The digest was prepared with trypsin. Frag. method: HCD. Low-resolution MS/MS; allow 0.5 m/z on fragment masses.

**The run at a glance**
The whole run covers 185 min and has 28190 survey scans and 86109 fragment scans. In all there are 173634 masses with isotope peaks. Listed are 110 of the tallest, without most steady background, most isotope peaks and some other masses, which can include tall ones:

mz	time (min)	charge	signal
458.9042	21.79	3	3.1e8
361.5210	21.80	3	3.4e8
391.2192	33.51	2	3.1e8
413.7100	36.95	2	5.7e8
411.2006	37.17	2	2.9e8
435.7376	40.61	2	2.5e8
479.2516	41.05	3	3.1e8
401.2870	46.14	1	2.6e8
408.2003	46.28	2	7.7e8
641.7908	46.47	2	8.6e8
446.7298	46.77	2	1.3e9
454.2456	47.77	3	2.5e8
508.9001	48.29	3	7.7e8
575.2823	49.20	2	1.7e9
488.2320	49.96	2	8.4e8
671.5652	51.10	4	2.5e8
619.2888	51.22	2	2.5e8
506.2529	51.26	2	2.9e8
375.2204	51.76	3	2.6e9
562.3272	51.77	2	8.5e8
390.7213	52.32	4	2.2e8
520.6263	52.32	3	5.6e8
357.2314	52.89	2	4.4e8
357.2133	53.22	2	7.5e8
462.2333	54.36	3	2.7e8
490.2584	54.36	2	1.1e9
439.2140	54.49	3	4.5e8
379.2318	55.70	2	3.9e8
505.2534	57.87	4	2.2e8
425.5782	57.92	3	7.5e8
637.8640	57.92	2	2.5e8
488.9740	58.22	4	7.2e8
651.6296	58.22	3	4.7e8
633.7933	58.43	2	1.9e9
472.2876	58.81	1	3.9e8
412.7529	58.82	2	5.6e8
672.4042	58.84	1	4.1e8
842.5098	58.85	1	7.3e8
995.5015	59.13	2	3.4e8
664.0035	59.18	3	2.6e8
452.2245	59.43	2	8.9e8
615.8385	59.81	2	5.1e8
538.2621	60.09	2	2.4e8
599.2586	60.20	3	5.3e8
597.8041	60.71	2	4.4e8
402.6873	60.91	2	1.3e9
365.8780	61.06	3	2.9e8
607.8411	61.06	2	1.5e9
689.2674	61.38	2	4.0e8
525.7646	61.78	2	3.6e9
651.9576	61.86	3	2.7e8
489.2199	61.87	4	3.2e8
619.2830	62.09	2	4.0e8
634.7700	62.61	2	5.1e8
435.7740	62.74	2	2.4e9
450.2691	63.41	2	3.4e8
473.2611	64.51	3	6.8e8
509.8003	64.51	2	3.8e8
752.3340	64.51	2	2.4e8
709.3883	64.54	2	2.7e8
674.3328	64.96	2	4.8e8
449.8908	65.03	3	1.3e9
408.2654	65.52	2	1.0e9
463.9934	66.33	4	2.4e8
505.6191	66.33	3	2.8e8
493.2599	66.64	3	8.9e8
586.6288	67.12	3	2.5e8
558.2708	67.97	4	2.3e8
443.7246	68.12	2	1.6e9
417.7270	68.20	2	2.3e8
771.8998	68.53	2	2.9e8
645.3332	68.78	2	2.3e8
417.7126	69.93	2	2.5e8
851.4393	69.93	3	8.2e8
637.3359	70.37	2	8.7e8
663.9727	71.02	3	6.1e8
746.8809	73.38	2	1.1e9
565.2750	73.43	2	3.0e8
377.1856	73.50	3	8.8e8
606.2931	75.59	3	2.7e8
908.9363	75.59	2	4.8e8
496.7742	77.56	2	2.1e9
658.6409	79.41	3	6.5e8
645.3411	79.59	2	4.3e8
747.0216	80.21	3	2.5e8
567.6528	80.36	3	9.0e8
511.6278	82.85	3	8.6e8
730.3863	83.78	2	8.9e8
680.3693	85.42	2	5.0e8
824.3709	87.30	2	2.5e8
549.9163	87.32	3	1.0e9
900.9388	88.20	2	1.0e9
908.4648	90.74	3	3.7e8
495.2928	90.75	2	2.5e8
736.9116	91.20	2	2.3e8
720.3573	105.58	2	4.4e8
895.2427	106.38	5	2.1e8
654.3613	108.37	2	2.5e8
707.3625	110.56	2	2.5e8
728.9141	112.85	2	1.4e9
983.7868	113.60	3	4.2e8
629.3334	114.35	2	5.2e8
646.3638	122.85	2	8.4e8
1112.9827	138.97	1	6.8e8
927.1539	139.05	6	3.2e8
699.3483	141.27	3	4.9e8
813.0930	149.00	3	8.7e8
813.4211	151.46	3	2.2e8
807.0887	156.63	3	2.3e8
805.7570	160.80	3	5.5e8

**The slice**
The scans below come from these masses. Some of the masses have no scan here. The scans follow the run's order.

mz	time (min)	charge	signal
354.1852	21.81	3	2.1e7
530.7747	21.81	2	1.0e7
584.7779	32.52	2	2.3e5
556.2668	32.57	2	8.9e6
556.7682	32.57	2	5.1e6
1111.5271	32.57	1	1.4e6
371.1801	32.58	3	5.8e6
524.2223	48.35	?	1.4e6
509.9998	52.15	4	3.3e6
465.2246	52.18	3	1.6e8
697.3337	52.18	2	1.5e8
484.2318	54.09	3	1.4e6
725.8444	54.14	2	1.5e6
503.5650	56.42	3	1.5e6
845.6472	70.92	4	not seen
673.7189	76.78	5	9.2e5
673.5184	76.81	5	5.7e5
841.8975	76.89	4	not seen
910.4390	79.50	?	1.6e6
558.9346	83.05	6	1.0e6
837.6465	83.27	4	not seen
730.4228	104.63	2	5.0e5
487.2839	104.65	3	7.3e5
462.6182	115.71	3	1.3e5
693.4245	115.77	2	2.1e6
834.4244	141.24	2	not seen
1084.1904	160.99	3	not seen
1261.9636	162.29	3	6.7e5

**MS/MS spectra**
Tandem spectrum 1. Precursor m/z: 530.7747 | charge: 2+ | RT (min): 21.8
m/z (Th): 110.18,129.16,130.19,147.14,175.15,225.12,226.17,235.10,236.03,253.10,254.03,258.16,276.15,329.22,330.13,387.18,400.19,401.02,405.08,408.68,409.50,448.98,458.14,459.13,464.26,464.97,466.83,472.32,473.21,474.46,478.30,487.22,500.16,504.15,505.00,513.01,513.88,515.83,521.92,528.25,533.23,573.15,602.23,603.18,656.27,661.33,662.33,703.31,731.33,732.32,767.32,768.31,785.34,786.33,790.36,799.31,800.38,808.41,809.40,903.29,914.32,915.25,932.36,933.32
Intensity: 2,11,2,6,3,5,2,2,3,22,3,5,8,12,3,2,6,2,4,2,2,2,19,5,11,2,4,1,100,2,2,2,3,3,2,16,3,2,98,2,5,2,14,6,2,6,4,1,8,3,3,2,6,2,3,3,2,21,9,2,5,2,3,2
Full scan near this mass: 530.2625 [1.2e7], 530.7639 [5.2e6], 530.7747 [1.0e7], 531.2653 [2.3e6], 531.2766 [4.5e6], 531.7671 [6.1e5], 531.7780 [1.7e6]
Fragment assignments: 147.14 is y1 +K; 276.15 is y2 +E; 405.08 is y3 +E; 533.23 is y4 +K; 661.33 is y5 +K; 808.41 is y6 +F; 473.21 is y7^2 +H; 253.10 is b2 +DH; 400.19 is b3 +F; 528.25 is b4 +K; 656.27 is b5 +K; 785.34 is b6 +E; 914.32 is b7 +E; 458.14 is b7^2; 129.16 is y1-18; 790.36 is y6-18; 464.26 is y7-18^2; 767.32 is b6-18; 225.12 is a2; 521.92 is p-18^2; 401.02 is b3+i; 662.33 is y5+i; 786.33 is b6+i; 809.40 is y6+i; 915.25 is b7+i
Sequence: DHFKKEEK (confidence 99%)

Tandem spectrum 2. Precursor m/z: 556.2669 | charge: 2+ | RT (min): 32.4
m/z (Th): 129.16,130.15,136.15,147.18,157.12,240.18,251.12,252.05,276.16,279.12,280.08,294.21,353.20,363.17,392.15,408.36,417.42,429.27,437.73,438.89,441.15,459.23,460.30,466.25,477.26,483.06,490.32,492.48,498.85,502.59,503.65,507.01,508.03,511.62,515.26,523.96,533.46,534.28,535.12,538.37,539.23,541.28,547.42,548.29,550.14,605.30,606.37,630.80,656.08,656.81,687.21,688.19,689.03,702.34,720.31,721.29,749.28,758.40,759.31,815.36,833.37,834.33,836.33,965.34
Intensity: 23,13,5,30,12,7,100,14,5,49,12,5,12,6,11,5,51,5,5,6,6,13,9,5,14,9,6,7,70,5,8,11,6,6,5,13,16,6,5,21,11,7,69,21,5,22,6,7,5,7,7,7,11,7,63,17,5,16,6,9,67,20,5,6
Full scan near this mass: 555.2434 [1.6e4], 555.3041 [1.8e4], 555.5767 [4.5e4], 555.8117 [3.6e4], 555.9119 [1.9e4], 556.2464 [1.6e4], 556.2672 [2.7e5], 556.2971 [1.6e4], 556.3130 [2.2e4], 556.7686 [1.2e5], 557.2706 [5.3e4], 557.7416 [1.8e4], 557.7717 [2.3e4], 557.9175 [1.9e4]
Fragment assignments: 147.18 is y1 +K; 276.16 is y2 +E; 363.17 is y3 +S; 477.26 is y4 +N; 605.30 is y5 +K; 720.31 is y6 +D; 833.37 is y7 +L; 417.42 is y7^2; 498.85 is y8^2 +Y; 279.12 is b2 +DY; 392.15 is b3 +L; 749.28 is b6 +DKN; 836.33 is b7 +S; 965.34 is b8 +E; 129.16 is y1-18; 459.23 is y4-18; 702.34 is y6-18; 815.36 is y7-18; 251.12 is a2; 547.42 is p-18^2; 136.15 is imm. Y; 606.37 is y5+i; 721.29 is y6+i; 834.33 is y7+i
Sequence: DYLDKNSEK (confidence 99%)

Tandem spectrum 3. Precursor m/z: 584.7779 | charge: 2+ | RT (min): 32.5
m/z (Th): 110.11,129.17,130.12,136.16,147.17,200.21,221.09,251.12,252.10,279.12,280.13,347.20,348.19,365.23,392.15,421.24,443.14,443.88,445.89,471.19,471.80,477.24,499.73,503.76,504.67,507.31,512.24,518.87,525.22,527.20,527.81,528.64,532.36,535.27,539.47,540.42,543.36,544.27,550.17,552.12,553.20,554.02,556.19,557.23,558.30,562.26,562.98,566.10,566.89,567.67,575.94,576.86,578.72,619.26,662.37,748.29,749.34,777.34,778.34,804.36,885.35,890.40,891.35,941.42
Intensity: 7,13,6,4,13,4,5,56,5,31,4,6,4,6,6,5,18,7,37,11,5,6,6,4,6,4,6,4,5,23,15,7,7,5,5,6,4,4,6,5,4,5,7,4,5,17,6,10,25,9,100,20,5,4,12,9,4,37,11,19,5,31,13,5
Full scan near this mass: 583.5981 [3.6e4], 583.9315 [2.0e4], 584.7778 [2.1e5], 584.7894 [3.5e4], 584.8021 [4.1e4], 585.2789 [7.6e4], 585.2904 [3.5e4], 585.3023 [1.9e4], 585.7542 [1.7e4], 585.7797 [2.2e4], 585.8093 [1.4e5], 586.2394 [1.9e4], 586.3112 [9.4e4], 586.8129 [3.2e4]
Against scan 2, the neutral mass is about 57.02 Da heavier. The peaks in common include scan 2's b2, b3, y1 and y4. Moved by the same mass, divided by the ion's charge: scan 2's y5 to 662.37, y6 to 777.34, y7 to 890.40, y7^2 to 445.89, y8^2 to 527.20.
Fragment assignments: 147.17 is y1 +K; 477.24 is y4 +NSE; 662.37 is y5 +K[Carbamidomethyl]; 777.34 is y6 +D; 890.40 is y7 +L; 445.89 is y7^2; 527.20 is y8^2 +Y; 279.12 is b2 +DY; 392.15 is b3 +L; 507.31 is b4 +D; 129.17 is y1-18; 251.12 is a2; 575.94 is p-18^2; 136.16 is imm. Y; 778.34 is y6+i; 891.35 is y7+i
Sequence: DYLDK[Carbamidomethyl]NSEK (confidence 70%)

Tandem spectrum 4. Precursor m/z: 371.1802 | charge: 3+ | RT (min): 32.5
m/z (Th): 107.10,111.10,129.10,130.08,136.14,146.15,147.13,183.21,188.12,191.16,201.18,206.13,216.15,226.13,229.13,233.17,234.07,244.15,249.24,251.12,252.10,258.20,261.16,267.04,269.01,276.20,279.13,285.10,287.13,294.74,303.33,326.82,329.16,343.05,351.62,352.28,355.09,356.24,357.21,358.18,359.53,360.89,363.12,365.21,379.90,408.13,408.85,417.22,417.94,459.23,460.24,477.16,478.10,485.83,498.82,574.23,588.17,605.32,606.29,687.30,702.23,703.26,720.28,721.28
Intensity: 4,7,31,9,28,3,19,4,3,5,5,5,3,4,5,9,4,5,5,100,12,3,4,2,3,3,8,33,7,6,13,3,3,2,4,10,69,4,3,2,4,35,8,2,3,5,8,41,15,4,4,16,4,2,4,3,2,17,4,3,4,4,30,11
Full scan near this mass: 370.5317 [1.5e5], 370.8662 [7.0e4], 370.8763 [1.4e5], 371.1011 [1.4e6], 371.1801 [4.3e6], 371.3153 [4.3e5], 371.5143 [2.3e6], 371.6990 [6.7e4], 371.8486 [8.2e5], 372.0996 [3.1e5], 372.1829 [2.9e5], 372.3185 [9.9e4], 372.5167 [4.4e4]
The same neutral mass as scan 2, in a different charge state and at about the same time. Shared peaks include that scan's y1, y2, y3, y4, y5, y6, y7^2 and y8^2.
Fragment assignments: 147.13 is y1 +K; 276.20 is y2 +E; 363.12 is y3 +S; 477.16 is y4 +N; 605.32 is y5 +K; 303.33 is y5^2; 720.28 is y6 +D; 360.89 is y6^2; 417.22 is y7^2 +L; 498.82 is y8^2 +Y; 279.13 is b2 +DY; 129.10 is y1-18; 251.12 is a2; 136.14 is imm. Y; 478.10 is y4+i; 606.29 is y5+i; 721.28 is y6+i
Sequence: DYLDKNSEK (confidence 99%)

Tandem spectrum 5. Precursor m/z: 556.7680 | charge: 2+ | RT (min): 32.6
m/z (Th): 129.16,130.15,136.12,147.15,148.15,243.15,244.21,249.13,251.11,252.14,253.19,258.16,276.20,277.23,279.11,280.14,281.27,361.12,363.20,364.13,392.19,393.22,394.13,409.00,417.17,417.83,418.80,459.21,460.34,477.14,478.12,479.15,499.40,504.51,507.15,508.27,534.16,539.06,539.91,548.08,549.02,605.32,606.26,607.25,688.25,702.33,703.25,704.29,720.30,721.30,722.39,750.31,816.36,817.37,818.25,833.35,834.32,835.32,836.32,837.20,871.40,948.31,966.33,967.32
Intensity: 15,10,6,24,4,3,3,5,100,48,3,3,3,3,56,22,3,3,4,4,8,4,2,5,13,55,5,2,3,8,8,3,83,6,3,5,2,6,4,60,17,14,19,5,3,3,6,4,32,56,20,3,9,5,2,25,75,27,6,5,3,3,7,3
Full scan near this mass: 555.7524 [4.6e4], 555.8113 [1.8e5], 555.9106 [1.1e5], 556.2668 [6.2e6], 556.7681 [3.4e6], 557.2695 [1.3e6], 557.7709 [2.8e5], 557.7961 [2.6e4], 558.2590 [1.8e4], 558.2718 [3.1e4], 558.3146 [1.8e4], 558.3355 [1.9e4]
Fragment assignments: 147.15 is y1 +K; 276.20 is y2 +E; 363.20 is y3 +S; 477.14 is y4 +N; 605.32 is y5 +K; 720.30 is y6 +D; 833.35 is y7 +L; 417.17 is y7^2; 279.11 is b2 +DY; 392.19 is b3 +L; 507.15 is b4 +D; 129.16 is y1-18; 258.16 is y2-18; 459.21 is y4-18; 702.33 is y6-18; 703.25 is y6-17; 816.36 is y7-17; 948.31 is b8-17; 251.11 is a2; 548.08 is p-17^2; 136.12 is imm. Y; 817.37 is y7-17+i
Sequence: DYLDKNSEK at M+1 (confidence 75%); or DYLDKN[Deamidated]SEK (confidence 20%)
The 1 Da shift has two readings: isotope or deamidation.

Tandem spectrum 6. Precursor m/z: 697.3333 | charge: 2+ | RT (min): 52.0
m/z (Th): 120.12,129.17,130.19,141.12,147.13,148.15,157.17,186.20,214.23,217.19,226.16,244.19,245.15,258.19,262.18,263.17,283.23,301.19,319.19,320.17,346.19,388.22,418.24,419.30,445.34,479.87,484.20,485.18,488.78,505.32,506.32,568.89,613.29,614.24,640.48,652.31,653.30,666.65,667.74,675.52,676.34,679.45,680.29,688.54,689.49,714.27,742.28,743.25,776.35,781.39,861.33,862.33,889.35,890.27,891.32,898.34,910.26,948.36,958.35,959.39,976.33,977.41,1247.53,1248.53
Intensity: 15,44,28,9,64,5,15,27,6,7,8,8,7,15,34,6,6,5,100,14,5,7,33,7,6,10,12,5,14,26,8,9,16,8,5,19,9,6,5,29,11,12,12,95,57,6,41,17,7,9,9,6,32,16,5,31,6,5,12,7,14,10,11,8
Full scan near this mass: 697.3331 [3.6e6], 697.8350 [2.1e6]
Fragment assignments: 147.13 is y1 +K; 262.18 is y2 +D; 319.19 is y3 +G; 418.24 is y4 +V; 505.32 is y5 +S; 652.31 is y6 +F; 781.39 is y7 +E; 568.89 is y10^2 +PEE; 258.19 is b2 +RT; 484.20 is b4 +PE; 613.29 is b5 +E; 742.28 is b6 +E; 889.35 is b7 +F; 445.34 is b7^2; 976.33 is b8 +S; 488.78 is b8^2; 1247.53 is b11 +VGD; 244.19 is y2-18; 301.19 is y3-18; 958.35 is b8-18; 129.17 is a1; 714.27 is a6; 948.36 is a8; 688.54 is p-18^2; 120.12 is imm. F; 419.30 is y4+i; 506.32 is y5+i; 653.30 is y6+i; 743.25 is b6+i; 890.27 is b7+i; 977.41 is b8+i; 1248.53 is b11+i
Sequence: RTPEEEFSVGDK (confidence 99%)

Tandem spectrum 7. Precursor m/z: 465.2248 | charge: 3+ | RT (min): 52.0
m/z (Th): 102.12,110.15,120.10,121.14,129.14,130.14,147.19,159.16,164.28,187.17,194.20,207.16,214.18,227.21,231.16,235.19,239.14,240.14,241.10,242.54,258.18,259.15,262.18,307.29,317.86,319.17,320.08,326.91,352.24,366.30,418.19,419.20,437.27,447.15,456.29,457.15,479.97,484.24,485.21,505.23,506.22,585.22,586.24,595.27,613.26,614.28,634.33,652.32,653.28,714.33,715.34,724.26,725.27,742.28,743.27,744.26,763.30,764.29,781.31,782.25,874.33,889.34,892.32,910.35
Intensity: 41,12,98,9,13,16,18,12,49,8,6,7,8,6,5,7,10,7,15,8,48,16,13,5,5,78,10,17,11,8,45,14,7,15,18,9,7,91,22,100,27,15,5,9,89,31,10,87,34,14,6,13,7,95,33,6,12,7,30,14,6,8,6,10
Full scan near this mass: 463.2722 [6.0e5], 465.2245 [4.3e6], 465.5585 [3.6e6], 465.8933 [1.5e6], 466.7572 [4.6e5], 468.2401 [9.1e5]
Same neutral mass as scan 6, at another charge and at about the same time. Recurring here: scan 6's b7, y1, y2, y3, y4, y5, y6 and y7.
Fragment assignments: 147.19 is y1 +K; 262.18 is y2 +D; 319.17 is y3 +G; 418.19 is y4 +V; 505.23 is y5 +S; 652.32 is y6 +F; 326.91 is y6^2; 781.31 is y7 +E; 910.35 is y8 +E; 258.18 is b2 +RT; 484.24 is b4 +PE; 242.54 is b4^2; 613.26 is b5 +E; 307.29 is b5^2; 742.28 is b6 +E; 889.34 is b7 +F; 634.33 is y6-18; 763.30 is y7-18; 892.32 is y8-18; 241.10 is b2-17; 595.27 is b5-18; 724.26 is b6-18; 129.14 is a1; 120.10 is imm. F; 419.20 is y4+i; 485.21 is b4+i; 506.22 is y5+i; 614.28 is b5+i; 653.28 is y6+i; 743.27 is b6+i; 782.25 is y7+i
Sequence: RTPEEEFSVGDK (confidence 99%)

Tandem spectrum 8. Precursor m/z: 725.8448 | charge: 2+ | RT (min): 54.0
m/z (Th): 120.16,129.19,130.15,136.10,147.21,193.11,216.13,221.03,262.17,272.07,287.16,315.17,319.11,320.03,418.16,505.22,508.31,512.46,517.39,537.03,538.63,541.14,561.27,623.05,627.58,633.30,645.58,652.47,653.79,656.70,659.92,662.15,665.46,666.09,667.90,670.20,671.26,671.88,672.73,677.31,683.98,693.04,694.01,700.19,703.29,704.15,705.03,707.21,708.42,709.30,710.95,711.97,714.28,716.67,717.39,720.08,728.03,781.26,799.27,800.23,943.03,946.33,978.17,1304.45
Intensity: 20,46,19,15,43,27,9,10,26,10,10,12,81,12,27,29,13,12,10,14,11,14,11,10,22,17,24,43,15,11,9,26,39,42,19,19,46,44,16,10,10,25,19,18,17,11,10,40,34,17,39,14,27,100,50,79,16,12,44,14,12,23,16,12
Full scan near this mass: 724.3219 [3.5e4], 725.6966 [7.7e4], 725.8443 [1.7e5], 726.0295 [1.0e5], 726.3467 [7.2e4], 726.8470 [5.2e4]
Compared with scan 7, the neutral mass is about 57.02 Da heavier. Recurring here: scan 7's y1, y2, y3, y4, y5, y6 and y7. Moved by the same mass: that scan's b2 to 315.17, b4 to 541.14, b5 to 670.20, b6 to 799.27, b7 to 946.33.
Fragment assignments: 147.21 is y1 +K; 262.17 is y2 +D; 319.11 is y3 +G; 418.16 is y4 +V; 505.22 is y5 +S; 652.47 is y6 +F; 781.26 is y7 +E; 315.17 is b2 +[Carbamidomethyl]-RT; 541.14 is b4 +PE; 670.20 is b5 +E; 799.27 is b6 +E; 946.33 is b7 +F; 517.39 is b8^2 +S; 1304.45 is b11 +VGD; 129.19 is y1-18; 287.16 is a2; 716.67 is p-18^2; 120.16 is imm. F; 800.23 is b6+i
Sequence: [Carbamidomethyl]-RTPEEEFSVGDK (confidence 65%)

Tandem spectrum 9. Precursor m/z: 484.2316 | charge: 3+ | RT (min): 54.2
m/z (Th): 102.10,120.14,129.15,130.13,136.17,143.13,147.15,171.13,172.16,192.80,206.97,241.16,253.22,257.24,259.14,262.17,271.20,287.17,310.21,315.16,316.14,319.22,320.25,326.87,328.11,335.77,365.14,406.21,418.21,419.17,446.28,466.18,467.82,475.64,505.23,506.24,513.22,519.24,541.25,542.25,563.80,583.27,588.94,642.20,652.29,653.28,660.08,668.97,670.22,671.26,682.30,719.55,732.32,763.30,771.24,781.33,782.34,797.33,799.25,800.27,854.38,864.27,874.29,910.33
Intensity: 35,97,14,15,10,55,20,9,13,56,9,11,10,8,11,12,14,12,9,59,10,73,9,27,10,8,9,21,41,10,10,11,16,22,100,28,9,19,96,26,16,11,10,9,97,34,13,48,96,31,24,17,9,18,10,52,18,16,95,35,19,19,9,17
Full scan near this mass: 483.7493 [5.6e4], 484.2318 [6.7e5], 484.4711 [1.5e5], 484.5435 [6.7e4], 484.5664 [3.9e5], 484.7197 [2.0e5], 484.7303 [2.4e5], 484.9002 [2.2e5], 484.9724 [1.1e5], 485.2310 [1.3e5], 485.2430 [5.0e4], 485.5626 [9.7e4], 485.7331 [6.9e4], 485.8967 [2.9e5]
Relative to scan 7, this peptide measures about 57.02 Da heavier. Shared peaks include scan 7's y2, y3, y4, y5, y6, y6^2, y7 and y8. Moved by the same mass, divided by the ion's charge: that scan's b2 to 315.16, b4 to 541.25, b4^2 to 271.20, b5 to 670.22, b5^2 to 335.77.
Fragment assignments: 147.15 is y1 +K; 262.17 is y2 +D; 319.22 is y3 +G; 418.21 is y4 +V; 505.23 is y5 +S; 253.22 is y5^2; 652.29 is y6 +F; 326.87 is y6^2; 781.33 is y7 +E; 910.33 is y8 +E; 315.16 is b2 +[Carbamidomethyl]-RT; 541.25 is b4 +PE; 271.20 is b4^2; 670.22 is b5 +E; 335.77 is b5^2; 799.25 is b6 +E; 287.17 is a2; 513.22 is a4; 120.14 is imm. F; 419.17 is y4+i; 506.24 is y5+i; 542.25 is b4+i; 653.28 is y6+i; 671.26 is b5+i; 782.34 is y7+i; 800.27 is b6+i
Sequence: [Carbamidomethyl]-RTPEEEFSVGDK (confidence 70%)

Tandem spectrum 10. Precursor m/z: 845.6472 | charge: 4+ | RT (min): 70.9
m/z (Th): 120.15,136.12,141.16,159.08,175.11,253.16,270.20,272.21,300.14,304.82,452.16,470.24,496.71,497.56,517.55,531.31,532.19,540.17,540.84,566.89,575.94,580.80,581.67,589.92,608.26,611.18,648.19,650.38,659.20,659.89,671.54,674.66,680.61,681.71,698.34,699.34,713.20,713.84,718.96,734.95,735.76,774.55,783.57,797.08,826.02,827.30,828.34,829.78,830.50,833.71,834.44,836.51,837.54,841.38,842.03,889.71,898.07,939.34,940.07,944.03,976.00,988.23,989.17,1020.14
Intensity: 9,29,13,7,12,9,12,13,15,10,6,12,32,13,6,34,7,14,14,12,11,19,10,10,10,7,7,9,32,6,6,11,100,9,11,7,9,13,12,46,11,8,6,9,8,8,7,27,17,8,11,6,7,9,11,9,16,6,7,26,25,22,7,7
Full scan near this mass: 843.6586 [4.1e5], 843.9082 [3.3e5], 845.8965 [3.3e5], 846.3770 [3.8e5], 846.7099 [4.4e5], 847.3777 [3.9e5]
Fragment assignments: 175.11 is y1 +R; 608.26 is y4 +YNR; 304.82 is y4^2; 836.51 is y6 +LD; 650.38 is y10^2; 718.96 is y11^2 +H; 783.57 is y12^2 +E; 898.07 is y14^2 +QT; 648.19 is y15^3 +M[Oxidation]; 1020.14 is y16^2 +P; 680.61 is y16^3; 734.95 is y17^3 +Y; 270.20 is b2 +LR; 611.18 is b5 +PED; 698.34 is b6 +S; 496.71 is b8^2 +FM[Oxidation]; 540.17 is b9^2 +S; 589.92 is b10^2 +V; 671.54 is b11^2 +Y; 253.16 is b2-17; 841.38 is p-18^4; 120.15 is imm. F; 136.12 is imm. Y
Sequence: LRPEDSFM[Oxidation]SVYPM[Oxidation]QTEHHQTPLDYNRR (confidence 99%)

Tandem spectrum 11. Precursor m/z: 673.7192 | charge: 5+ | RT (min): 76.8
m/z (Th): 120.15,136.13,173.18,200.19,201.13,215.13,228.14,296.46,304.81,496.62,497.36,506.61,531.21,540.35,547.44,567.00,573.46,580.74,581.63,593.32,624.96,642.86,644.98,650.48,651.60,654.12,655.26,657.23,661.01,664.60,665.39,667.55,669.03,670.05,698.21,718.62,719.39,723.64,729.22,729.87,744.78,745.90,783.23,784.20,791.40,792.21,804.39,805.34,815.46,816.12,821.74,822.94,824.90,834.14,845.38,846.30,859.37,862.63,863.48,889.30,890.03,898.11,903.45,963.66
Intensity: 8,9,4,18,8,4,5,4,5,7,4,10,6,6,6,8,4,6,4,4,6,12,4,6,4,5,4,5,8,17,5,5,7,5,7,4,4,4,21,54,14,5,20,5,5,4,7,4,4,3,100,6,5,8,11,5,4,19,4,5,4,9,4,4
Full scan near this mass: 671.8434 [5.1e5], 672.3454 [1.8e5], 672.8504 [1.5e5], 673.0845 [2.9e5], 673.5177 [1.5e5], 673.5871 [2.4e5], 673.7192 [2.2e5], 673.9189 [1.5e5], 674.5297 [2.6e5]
Fragment assignments: 783.23 is y12^2; 898.11 is y14^2 +QT; 963.66 is y15^2 +M; 642.86 is y15^3; 698.21 is b6; 845.38 is b7 +F; 120.15 is imm. F; 136.13 is imm. Y; 846.30 is b7+i
Sequence: LRPEDSFM[Oxidation]SVYPMQTEHHQTPLDYNRR at M+1 (confidence 80%); or LRPEDSFMSVYPM[Oxidation]QTEHHQTPLDYNRR at M+1 (confidence 20%)
Localization is not certain.

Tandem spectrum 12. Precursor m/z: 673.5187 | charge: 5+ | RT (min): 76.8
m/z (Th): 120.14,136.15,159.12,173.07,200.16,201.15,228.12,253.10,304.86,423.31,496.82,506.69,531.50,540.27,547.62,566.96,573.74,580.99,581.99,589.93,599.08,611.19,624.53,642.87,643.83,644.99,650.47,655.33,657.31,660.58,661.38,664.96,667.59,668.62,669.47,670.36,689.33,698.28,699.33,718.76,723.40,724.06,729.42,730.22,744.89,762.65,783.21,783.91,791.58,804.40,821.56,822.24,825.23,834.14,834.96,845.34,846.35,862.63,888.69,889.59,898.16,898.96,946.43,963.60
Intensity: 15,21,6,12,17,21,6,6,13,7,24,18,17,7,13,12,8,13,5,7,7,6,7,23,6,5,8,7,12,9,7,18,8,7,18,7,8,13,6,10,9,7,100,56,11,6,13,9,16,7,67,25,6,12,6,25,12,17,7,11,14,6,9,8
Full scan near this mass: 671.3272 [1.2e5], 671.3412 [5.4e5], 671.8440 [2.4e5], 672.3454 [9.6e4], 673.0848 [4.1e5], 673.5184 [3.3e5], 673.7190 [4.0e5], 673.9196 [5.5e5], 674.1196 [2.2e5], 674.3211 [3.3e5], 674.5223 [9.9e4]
Against scan 10, the neutral mass is about 16.00 Da lighter. The peaks in common include that scan's b5, b6, b8^2, b9^2, b10^2, y4^2, y10^2 and y14^2. Shifted by that mass, divided by the ion's charge: scan 10's y15^3 to 642.87, y17^3 to 729.42.
Fragment assignments: 304.86 is y4^2; 723.40 is y5 +D; 650.47 is y10^2; 834.14 is y13^2 +TEH; 898.16 is y14^2 +Q; 963.60 is y15^2 +M; 642.87 is y15^3; 729.42 is y17^3 +YP; 791.58 is y19^3 +SV; 611.19 is b5; 698.28 is b6 +S; 845.34 is b7 +F; 423.31 is b7^2; 496.82 is b8^2 +M[Oxidation]; 540.27 is b9^2 +S; 589.93 is b10^2 +V; 253.10 is b2-17; 120.14 is imm. F; 136.15 is imm. Y; 699.33 is b6+i; 846.35 is b7+i
Sequence: LRPEDSFM[Oxidation]SVYPMQTEHHQTPLDYNRR (confidence 90%); or LRPEDSFMSVYPM[Oxidation]QTEHHQTPLDYNRR (confidence 10%)
Localization is not certain.

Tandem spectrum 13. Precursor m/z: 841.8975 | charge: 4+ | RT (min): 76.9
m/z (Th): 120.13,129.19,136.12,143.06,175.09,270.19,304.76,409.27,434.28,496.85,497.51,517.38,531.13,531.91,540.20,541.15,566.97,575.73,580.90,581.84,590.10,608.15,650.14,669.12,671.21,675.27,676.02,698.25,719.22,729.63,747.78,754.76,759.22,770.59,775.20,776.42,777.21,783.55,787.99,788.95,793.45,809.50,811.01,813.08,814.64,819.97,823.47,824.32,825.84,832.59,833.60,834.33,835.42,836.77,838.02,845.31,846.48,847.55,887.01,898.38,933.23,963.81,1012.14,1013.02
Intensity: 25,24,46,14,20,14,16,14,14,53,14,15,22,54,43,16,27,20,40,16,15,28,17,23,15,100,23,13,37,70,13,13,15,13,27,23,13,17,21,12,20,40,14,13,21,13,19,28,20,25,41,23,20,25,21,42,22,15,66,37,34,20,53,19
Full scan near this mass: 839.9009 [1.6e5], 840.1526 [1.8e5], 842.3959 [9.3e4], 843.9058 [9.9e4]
Fragment assignments: 175.09 is y1 +R; 608.15 is y4 +YNR; 304.76 is y4^2; 933.23 is y7 +PLD; 783.55 is y12^2; 833.60 is y13^2 +T; 898.38 is y14^2 +Q; 1012.14 is y16^2 +PM; 675.27 is y16^3; 729.63 is y17^3 +Y; 270.19 is b2 +LR; 698.25 is b6; 845.31 is b7 +F; 496.85 is b8^2 +M[Oxidation]; 540.20 is b9^2 +S; 671.21 is b11^2 +VY; 120.13 is imm. F; 136.12 is imm. Y; 846.48 is b7+i
Sequence: LRPEDSFM[Oxidation]SVYPMQTEHHQTPLDYNRR at M+1 (confidence 90%); or LRPEDSFMSVYPM[Oxidation]QTEHHQTPLDYNRR at M+1 (confidence 5%)
Localization is not certain.

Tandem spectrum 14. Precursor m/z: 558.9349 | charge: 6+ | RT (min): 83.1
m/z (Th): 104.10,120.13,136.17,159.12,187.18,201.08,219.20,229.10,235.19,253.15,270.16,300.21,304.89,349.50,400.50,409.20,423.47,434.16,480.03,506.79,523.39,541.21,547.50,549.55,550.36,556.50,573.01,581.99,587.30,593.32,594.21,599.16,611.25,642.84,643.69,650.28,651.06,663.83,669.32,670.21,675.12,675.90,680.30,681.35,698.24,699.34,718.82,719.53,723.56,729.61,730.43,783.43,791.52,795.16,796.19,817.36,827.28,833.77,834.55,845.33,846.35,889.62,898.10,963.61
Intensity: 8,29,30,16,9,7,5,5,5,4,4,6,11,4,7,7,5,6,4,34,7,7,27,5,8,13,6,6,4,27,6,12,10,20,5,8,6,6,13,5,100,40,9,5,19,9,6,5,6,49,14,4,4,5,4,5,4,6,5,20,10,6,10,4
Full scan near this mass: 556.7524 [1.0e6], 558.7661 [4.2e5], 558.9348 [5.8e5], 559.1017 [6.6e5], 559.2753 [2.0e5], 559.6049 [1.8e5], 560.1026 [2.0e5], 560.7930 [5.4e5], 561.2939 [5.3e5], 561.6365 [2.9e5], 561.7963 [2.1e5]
Fragment assignments: 304.89 is y4^2; 833.77 is y13^2; 556.50 is y13^3; 898.10 is y14^2 +Q; 599.16 is y14^3; 963.61 is y15^2 +M; 642.84 is y15^3; 675.12 is y16^3 +P; 270.16 is b2 +LR; 611.25 is b5 +PED; 698.24 is b6 +S; 845.33 is b7 +F; 253.15 is b2-17; 680.30 is b6-18; 827.28 is b7-18; 729.61 is y17^3 or b18^3; 104.10 is imm. M; 120.13 is imm. F; 136.17 is imm. Y; 699.34 is b6+i; 846.35 is b7+i
Sequence: LRPEDSFMSVYPMQTEHHQTPLDYNRR at M+1 (confidence 99%)

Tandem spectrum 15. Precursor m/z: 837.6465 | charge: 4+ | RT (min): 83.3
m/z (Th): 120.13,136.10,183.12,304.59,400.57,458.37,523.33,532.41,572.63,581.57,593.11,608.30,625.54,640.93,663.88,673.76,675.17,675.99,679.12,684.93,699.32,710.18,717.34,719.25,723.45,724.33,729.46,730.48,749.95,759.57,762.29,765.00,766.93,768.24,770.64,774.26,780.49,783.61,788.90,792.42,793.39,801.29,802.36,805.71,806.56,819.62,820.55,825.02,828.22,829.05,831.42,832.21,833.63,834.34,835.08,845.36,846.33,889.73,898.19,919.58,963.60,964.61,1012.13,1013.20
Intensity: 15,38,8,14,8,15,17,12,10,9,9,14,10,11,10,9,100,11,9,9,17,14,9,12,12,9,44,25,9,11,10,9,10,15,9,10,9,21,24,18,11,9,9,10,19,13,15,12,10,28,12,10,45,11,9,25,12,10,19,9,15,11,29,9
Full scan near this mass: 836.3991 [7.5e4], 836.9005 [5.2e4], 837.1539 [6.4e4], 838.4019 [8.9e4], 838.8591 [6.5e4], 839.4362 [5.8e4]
Against scan 12, the neutral mass is about 16.00 Da lighter. The peaks in common include that scan's b7, y5, y14^2 and y15^2. Moved by the same mass, divided by the ion's charge: scan 12's b9^2 to 532.41.
Fragment assignments: 608.30 is y4; 723.45 is y5 +D; 783.61 is y12^2; 898.19 is y14^2 +QT; 963.60 is y15^2 +M; 1012.13 is y16^2 +P; 675.17 is y16^3; 845.36 is b7; 532.41 is b9^2 +MS; 729.46 is y17^3 or b18^3; 120.13 is imm. F; 136.10 is imm. Y; 846.33 is b7+i
Sequence: LRPEDSFMSVYPMQTEHHQTPLDYNRR (confidence 99%)

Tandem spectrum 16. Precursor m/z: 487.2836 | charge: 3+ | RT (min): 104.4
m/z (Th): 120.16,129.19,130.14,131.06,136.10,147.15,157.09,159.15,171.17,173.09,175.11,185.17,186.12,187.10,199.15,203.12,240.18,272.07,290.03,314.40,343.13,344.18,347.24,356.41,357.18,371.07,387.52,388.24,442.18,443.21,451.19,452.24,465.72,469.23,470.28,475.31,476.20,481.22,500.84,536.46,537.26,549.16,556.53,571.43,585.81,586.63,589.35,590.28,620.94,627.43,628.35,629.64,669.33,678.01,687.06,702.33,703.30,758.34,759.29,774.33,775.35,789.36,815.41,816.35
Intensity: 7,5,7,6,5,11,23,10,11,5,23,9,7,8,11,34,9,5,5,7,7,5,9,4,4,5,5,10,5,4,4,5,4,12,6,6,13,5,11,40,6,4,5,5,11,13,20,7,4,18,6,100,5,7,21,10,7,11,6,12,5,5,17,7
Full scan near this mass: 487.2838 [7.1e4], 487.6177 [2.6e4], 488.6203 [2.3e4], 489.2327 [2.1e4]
Fragment assignments: 147.15 is y1 +K; 347.24 is y3 +TV; 476.20 is y4 +E; 589.35 is y5 +L; 702.33 is y6 +I; 815.41 is y7 +L; 500.84 is y8^2 +K[Carbamidomethyl]; 536.46 is y9^2 +A; 585.81 is y10^2 +V; 629.64 is y11^2 +S; 687.06 is y12^2 +D; 203.12 is b2 +SD; 290.03 is b3 +S; 758.34 is b7; 272.07 is b3-18; 442.18 is b5-18; 175.11 is a2; 590.28 is y5+i; 759.29 is b7+i; 816.35 is y7+i
Sequence: SDSVAK[Carbamidomethyl]LILETVK (confidence 90%)

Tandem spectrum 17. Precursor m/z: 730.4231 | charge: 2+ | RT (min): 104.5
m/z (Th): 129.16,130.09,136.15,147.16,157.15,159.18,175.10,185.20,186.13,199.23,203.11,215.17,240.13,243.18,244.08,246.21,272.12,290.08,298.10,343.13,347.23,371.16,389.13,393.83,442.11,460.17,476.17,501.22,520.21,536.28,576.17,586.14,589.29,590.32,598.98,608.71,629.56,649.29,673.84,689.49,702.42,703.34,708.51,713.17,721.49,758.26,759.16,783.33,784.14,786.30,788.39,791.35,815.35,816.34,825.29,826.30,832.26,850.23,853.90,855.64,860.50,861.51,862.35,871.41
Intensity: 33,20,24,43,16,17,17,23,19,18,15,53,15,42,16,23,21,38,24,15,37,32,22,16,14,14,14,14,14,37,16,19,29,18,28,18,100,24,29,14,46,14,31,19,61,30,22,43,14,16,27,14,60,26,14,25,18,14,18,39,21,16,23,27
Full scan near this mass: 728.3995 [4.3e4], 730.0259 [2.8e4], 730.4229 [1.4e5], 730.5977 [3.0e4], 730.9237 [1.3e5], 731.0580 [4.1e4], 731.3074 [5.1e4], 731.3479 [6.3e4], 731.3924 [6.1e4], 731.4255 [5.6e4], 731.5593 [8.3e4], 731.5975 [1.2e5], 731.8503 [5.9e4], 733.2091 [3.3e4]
The same neutral mass as scan 16, in a different charge state and at about the same time. The peaks in common include that scan's y1, y3, y4, y5, y6, y7, y9^2 and y11^2.
Fragment assignments: 147.16 is y1 +K; 246.21 is y2 +V; 347.23 is y3 +T; 476.17 is y4 +E; 589.29 is y5 +L; 702.42 is y6 +I; 815.35 is y7 +L; 536.28 is y9^2 +AK[Carbamidomethyl]; 629.56 is y11^2 +SV; 203.11 is b2 +SD; 290.08 is b3 +S; 389.13 is b4 +V; 460.17 is b5 +A; 758.26 is b7 +K[Carbamidomethyl]L; 871.41 is b8 +I; 272.12 is b3-18; 371.16 is b4-18; 442.11 is b5-18; 175.10 is a2; 721.49 is p-18^2; 703.34 is y6+i; 816.34 is y7+i
Sequence: SDSVAK[Carbamidomethyl]LILETVK (confidence 90%)

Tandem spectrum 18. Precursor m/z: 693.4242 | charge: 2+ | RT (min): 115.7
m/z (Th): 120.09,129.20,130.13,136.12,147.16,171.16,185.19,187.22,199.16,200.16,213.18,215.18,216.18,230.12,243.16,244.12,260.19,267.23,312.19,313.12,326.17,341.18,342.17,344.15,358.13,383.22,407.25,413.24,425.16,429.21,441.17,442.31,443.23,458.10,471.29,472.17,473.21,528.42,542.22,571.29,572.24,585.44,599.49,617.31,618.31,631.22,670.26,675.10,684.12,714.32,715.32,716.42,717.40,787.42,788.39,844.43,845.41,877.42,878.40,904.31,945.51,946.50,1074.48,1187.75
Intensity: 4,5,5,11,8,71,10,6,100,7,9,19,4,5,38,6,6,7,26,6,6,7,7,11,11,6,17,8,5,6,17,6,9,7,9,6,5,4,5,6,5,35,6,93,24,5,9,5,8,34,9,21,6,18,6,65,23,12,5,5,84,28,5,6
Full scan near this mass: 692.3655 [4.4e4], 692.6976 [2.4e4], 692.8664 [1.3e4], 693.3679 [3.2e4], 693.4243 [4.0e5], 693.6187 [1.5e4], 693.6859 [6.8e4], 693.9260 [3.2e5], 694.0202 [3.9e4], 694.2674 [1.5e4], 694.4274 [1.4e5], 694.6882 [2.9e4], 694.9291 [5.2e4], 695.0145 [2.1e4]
Fragment assignments: 147.16 is y1 +K; 260.19 is y2 +I; 407.25 is y3 +F; 617.31 is y5 +PI; 716.42 is y6 +V; 787.42 is y7 +A; 844.43 is y8 +G; 945.51 is y9 +T; 1074.48 is y10 +E; 1187.75 is y11 +I; 199.16 is b2 +VV; 312.19 is b3 +I; 441.17 is b4 +E; 542.22 is b5 +T; 670.26 is b7 +GA; 585.44 is y11-18^2; 171.16 is a2; 413.24 is a4; 571.29 is a6; 120.09 is imm. F; 442.31 is b4+i; 618.31 is y5+i; 717.40 is y6+i; 788.39 is y7+i; 845.41 is y8+i; 946.50 is y9+i
Sequence: VVIETGAVPIFIK (confidence 99%)

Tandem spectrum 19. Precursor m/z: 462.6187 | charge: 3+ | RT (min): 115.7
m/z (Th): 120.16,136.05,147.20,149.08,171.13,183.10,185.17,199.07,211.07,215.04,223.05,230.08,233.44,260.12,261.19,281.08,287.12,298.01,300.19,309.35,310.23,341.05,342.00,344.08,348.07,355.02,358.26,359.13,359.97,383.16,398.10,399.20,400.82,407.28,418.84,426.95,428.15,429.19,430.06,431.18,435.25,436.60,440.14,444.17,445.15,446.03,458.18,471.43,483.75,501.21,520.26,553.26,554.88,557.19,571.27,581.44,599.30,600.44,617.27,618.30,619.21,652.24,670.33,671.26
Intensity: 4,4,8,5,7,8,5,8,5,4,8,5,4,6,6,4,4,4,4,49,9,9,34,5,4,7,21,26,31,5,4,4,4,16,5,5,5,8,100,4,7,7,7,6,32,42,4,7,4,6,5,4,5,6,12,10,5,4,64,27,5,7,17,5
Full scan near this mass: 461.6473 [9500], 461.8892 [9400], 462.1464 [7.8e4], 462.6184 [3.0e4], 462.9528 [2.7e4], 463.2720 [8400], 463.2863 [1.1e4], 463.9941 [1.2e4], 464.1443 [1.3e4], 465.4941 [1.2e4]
Same neutral mass as scan 18, in a different charge state and at about the same time. Shared peaks include that scan's b2, b7, y1, y2, y3 and y5.
Fragment assignments: 147.20 is y1 +K; 260.12 is y2 +I; 407.28 is y3 +F; 520.26 is y4 +I; 617.27 is y5 +P; 309.35 is y5^2; 359.13 is y6^2 +V; 199.07 is b2 +VV; 670.33 is b7; 581.44 is b6-18; 171.13 is a2; 120.16 is imm. F; 618.30 is y5+i; 671.26 is b7+i
Sequence: VVIETGAVPIFIK (confidence 99%)

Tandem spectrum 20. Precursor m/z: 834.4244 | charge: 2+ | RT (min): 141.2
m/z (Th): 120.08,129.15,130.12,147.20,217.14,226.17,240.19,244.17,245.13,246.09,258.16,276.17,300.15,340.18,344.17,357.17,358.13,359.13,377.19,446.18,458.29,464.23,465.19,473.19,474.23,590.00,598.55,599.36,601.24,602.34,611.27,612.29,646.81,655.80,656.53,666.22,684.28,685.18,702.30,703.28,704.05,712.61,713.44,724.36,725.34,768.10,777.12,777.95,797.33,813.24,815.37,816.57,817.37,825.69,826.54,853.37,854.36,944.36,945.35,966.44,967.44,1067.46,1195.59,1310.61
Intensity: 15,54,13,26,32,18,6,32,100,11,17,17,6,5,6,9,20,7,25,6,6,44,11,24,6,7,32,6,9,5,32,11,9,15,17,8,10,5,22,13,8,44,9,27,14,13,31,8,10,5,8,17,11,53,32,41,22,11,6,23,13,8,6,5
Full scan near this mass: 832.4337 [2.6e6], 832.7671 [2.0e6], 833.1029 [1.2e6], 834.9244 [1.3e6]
Fragment assignments: 147.20 is y1 +K; 276.17 is y2 +E; 377.19 is y3 +T; 464.23 is y4 +S; 611.27 is y5 +F; 724.36 is y6 +L; 853.37 is y7 +E; 966.44 is y8 +I; 1067.46 is y9 +T; 1195.59 is y10 +K; 598.55 is y10^2; 1310.61 is y11 +D; 655.80 is y11^2; 712.61 is y12^2 +L; 777.12 is y13^2 +E; 245.13 is b2 +DE; 358.13 is b3 +L; 473.19 is b4 +D; 601.24 is b5 +K; 702.30 is b6 +T; 815.37 is b7 +I; 944.36 is b8 +E; 129.15 is y1-18; 258.16 is y2-18; 446.18 is y4-18; 340.18 is b3-18; 684.28 is b6-18; 797.33 is b7-18; 217.14 is a2; 646.81 is y11-18^2 or b11^2; 825.69 is p-18^2; 120.08 is imm. F; 465.19 is y4+i; 474.23 is b4+i; 612.29 is y5+i; 703.28 is b6+i; 725.34 is y6+i; 854.36 is y7+i; 945.35 is b8+i; 967.44 is y8+i
Sequence: DELDKTIELFSTEK (confidence 99%)

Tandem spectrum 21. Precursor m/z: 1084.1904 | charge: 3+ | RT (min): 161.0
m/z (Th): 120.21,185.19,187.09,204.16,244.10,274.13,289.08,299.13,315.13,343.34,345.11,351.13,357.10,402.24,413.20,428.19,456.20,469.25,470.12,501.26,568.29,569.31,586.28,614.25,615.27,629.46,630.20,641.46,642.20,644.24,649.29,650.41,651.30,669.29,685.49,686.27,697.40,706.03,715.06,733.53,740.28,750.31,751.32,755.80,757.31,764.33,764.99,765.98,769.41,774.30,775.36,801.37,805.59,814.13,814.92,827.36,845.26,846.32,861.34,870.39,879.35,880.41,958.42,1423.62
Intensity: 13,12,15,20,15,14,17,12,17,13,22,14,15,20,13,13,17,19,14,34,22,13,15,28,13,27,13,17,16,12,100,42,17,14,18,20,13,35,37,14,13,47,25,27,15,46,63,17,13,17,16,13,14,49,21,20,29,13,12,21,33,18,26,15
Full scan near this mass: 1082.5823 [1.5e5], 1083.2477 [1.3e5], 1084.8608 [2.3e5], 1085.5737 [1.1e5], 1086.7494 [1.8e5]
Fragment assignments: 204.16 is y2 +GK; 351.13 is y3 +F; 649.29 is y6 +PSN; 750.31 is y7 +T; 879.35 is y8 +E; 1423.62 is y14; 274.13 is b2 +LC[Carbamidomethyl]; 402.24 is b3 +Q; 501.26 is b4 +V; 614.25 is b5 +L; 774.30 is b6 +C[Carbamidomethyl]; 845.26 is b7 +A; 958.42 is b8 +L; 187.09 is y2-17; 757.31 is b6-17; 827.36 is b7-18; 586.28 is a5; 861.34 is y8-18 or y17^2; 615.27 is b5+i; 650.41 is y6+i; 751.32 is y7+i; 846.32 is b7+i; 880.41 is y8+i
Sequence: LC[Carbamidomethyl]QVLC[Carbamidomethyl]ALGNQLC[Carbamidomethyl]ALLGADSDVETPSNFGK (confidence 90%)

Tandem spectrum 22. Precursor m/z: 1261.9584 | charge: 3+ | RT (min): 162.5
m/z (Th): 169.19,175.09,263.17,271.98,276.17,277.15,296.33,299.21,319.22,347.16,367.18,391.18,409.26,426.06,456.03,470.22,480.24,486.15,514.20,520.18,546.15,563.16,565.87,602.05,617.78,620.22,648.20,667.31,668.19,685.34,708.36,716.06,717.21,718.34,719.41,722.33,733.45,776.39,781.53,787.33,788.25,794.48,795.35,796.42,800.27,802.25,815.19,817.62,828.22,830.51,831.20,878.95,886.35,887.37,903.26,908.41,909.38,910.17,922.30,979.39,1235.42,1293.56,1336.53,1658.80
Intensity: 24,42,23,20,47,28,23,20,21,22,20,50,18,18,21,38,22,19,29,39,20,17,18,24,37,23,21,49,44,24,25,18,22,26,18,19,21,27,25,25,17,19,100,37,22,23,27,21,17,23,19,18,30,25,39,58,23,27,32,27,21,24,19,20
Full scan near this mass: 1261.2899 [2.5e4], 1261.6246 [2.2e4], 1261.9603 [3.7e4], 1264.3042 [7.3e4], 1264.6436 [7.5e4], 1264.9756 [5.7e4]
Fragment assignments: 175.09 is y1 +R; 276.17 is y2 +T; 520.18 is y4 +ED; 667.31 is y5 +F; 795.35 is y6 +Q; 908.41 is y7 +L; 979.39 is y8 +A; 781.53 is y14^2; 1658.80 is y15 +P; 263.17 is b2 +DF; 620.22 is b5 +QTQ; 391.18 is y3 or b3; 903.26 is b17-18^2 or b8-18; 796.42 is y6+i; 909.38 is y7+i
Sequence: DFQTQSLTGNSILAQFAGEDPVVALEAALQFEDTR at M+2 (confidence 75%); or DFQTQSLTGN[Deamidated]SILAQFAGEDPVVALEAALQFEDTR at M+1 (confidence 10%)
The 1 Da shift has two readings: isotope or deamidation.

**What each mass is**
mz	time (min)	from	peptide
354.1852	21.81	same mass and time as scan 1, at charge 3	DHFKKEEK
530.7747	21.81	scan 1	DHFKKEEK
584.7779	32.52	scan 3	DYLDK[Carbamidomethyl]NSEK (uncertain)
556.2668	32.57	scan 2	DYLDKNSEK
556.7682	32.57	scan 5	DYLDKNSEK at M+1 (uncertain)
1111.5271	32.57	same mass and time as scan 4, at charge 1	DYLDKNSEK
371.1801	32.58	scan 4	DYLDKNSEK
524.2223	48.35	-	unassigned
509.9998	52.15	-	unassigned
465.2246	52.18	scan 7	RTPEEEFSVGDK
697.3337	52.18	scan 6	RTPEEEFSVGDK
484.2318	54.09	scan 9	[Carbamidomethyl]-RTPEEEFSVGDK (uncertain)
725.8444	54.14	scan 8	[Carbamidomethyl]-RTPEEEFSVGDK (uncertain)
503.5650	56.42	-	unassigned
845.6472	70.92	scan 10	LRPEDSFM[Oxidation]SVYPM[Oxidation]QTEHHQTPLDYNRR
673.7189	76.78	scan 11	LRPEDSFM[Oxidation]SVYPMQTEHHQTPLDYNRR at M+1 (site uncertain)
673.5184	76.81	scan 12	LRPEDSFM[Oxidation]SVYPMQTEHHQTPLDYNRR (site uncertain)
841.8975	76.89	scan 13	LRPEDSFM[Oxidation]SVYPMQTEHHQTPLDYNRR at M+1 (site uncertain)
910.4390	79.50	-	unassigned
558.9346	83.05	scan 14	LRPEDSFMSVYPMQTEHHQTPLDYNRR at M+1
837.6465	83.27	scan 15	LRPEDSFMSVYPMQTEHHQTPLDYNRR
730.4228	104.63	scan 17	SDSVAK[Carbamidomethyl]LILETVK
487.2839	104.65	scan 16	SDSVAK[Carbamidomethyl]LILETVK
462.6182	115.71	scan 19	VVIETGAVPIFIK
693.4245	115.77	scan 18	VVIETGAVPIFIK
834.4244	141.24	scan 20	DELDKTIELFSTEK
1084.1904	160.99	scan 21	LC[Carbamidomethyl]QVLC[Carbamidomethyl]ALGNQLC[Carbamidomethyl]ALLGADSDVETPSNFGK
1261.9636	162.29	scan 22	DFQTQSLTGNSILAQFAGEDPVVALEAALQFEDTR at M+2 (uncertain)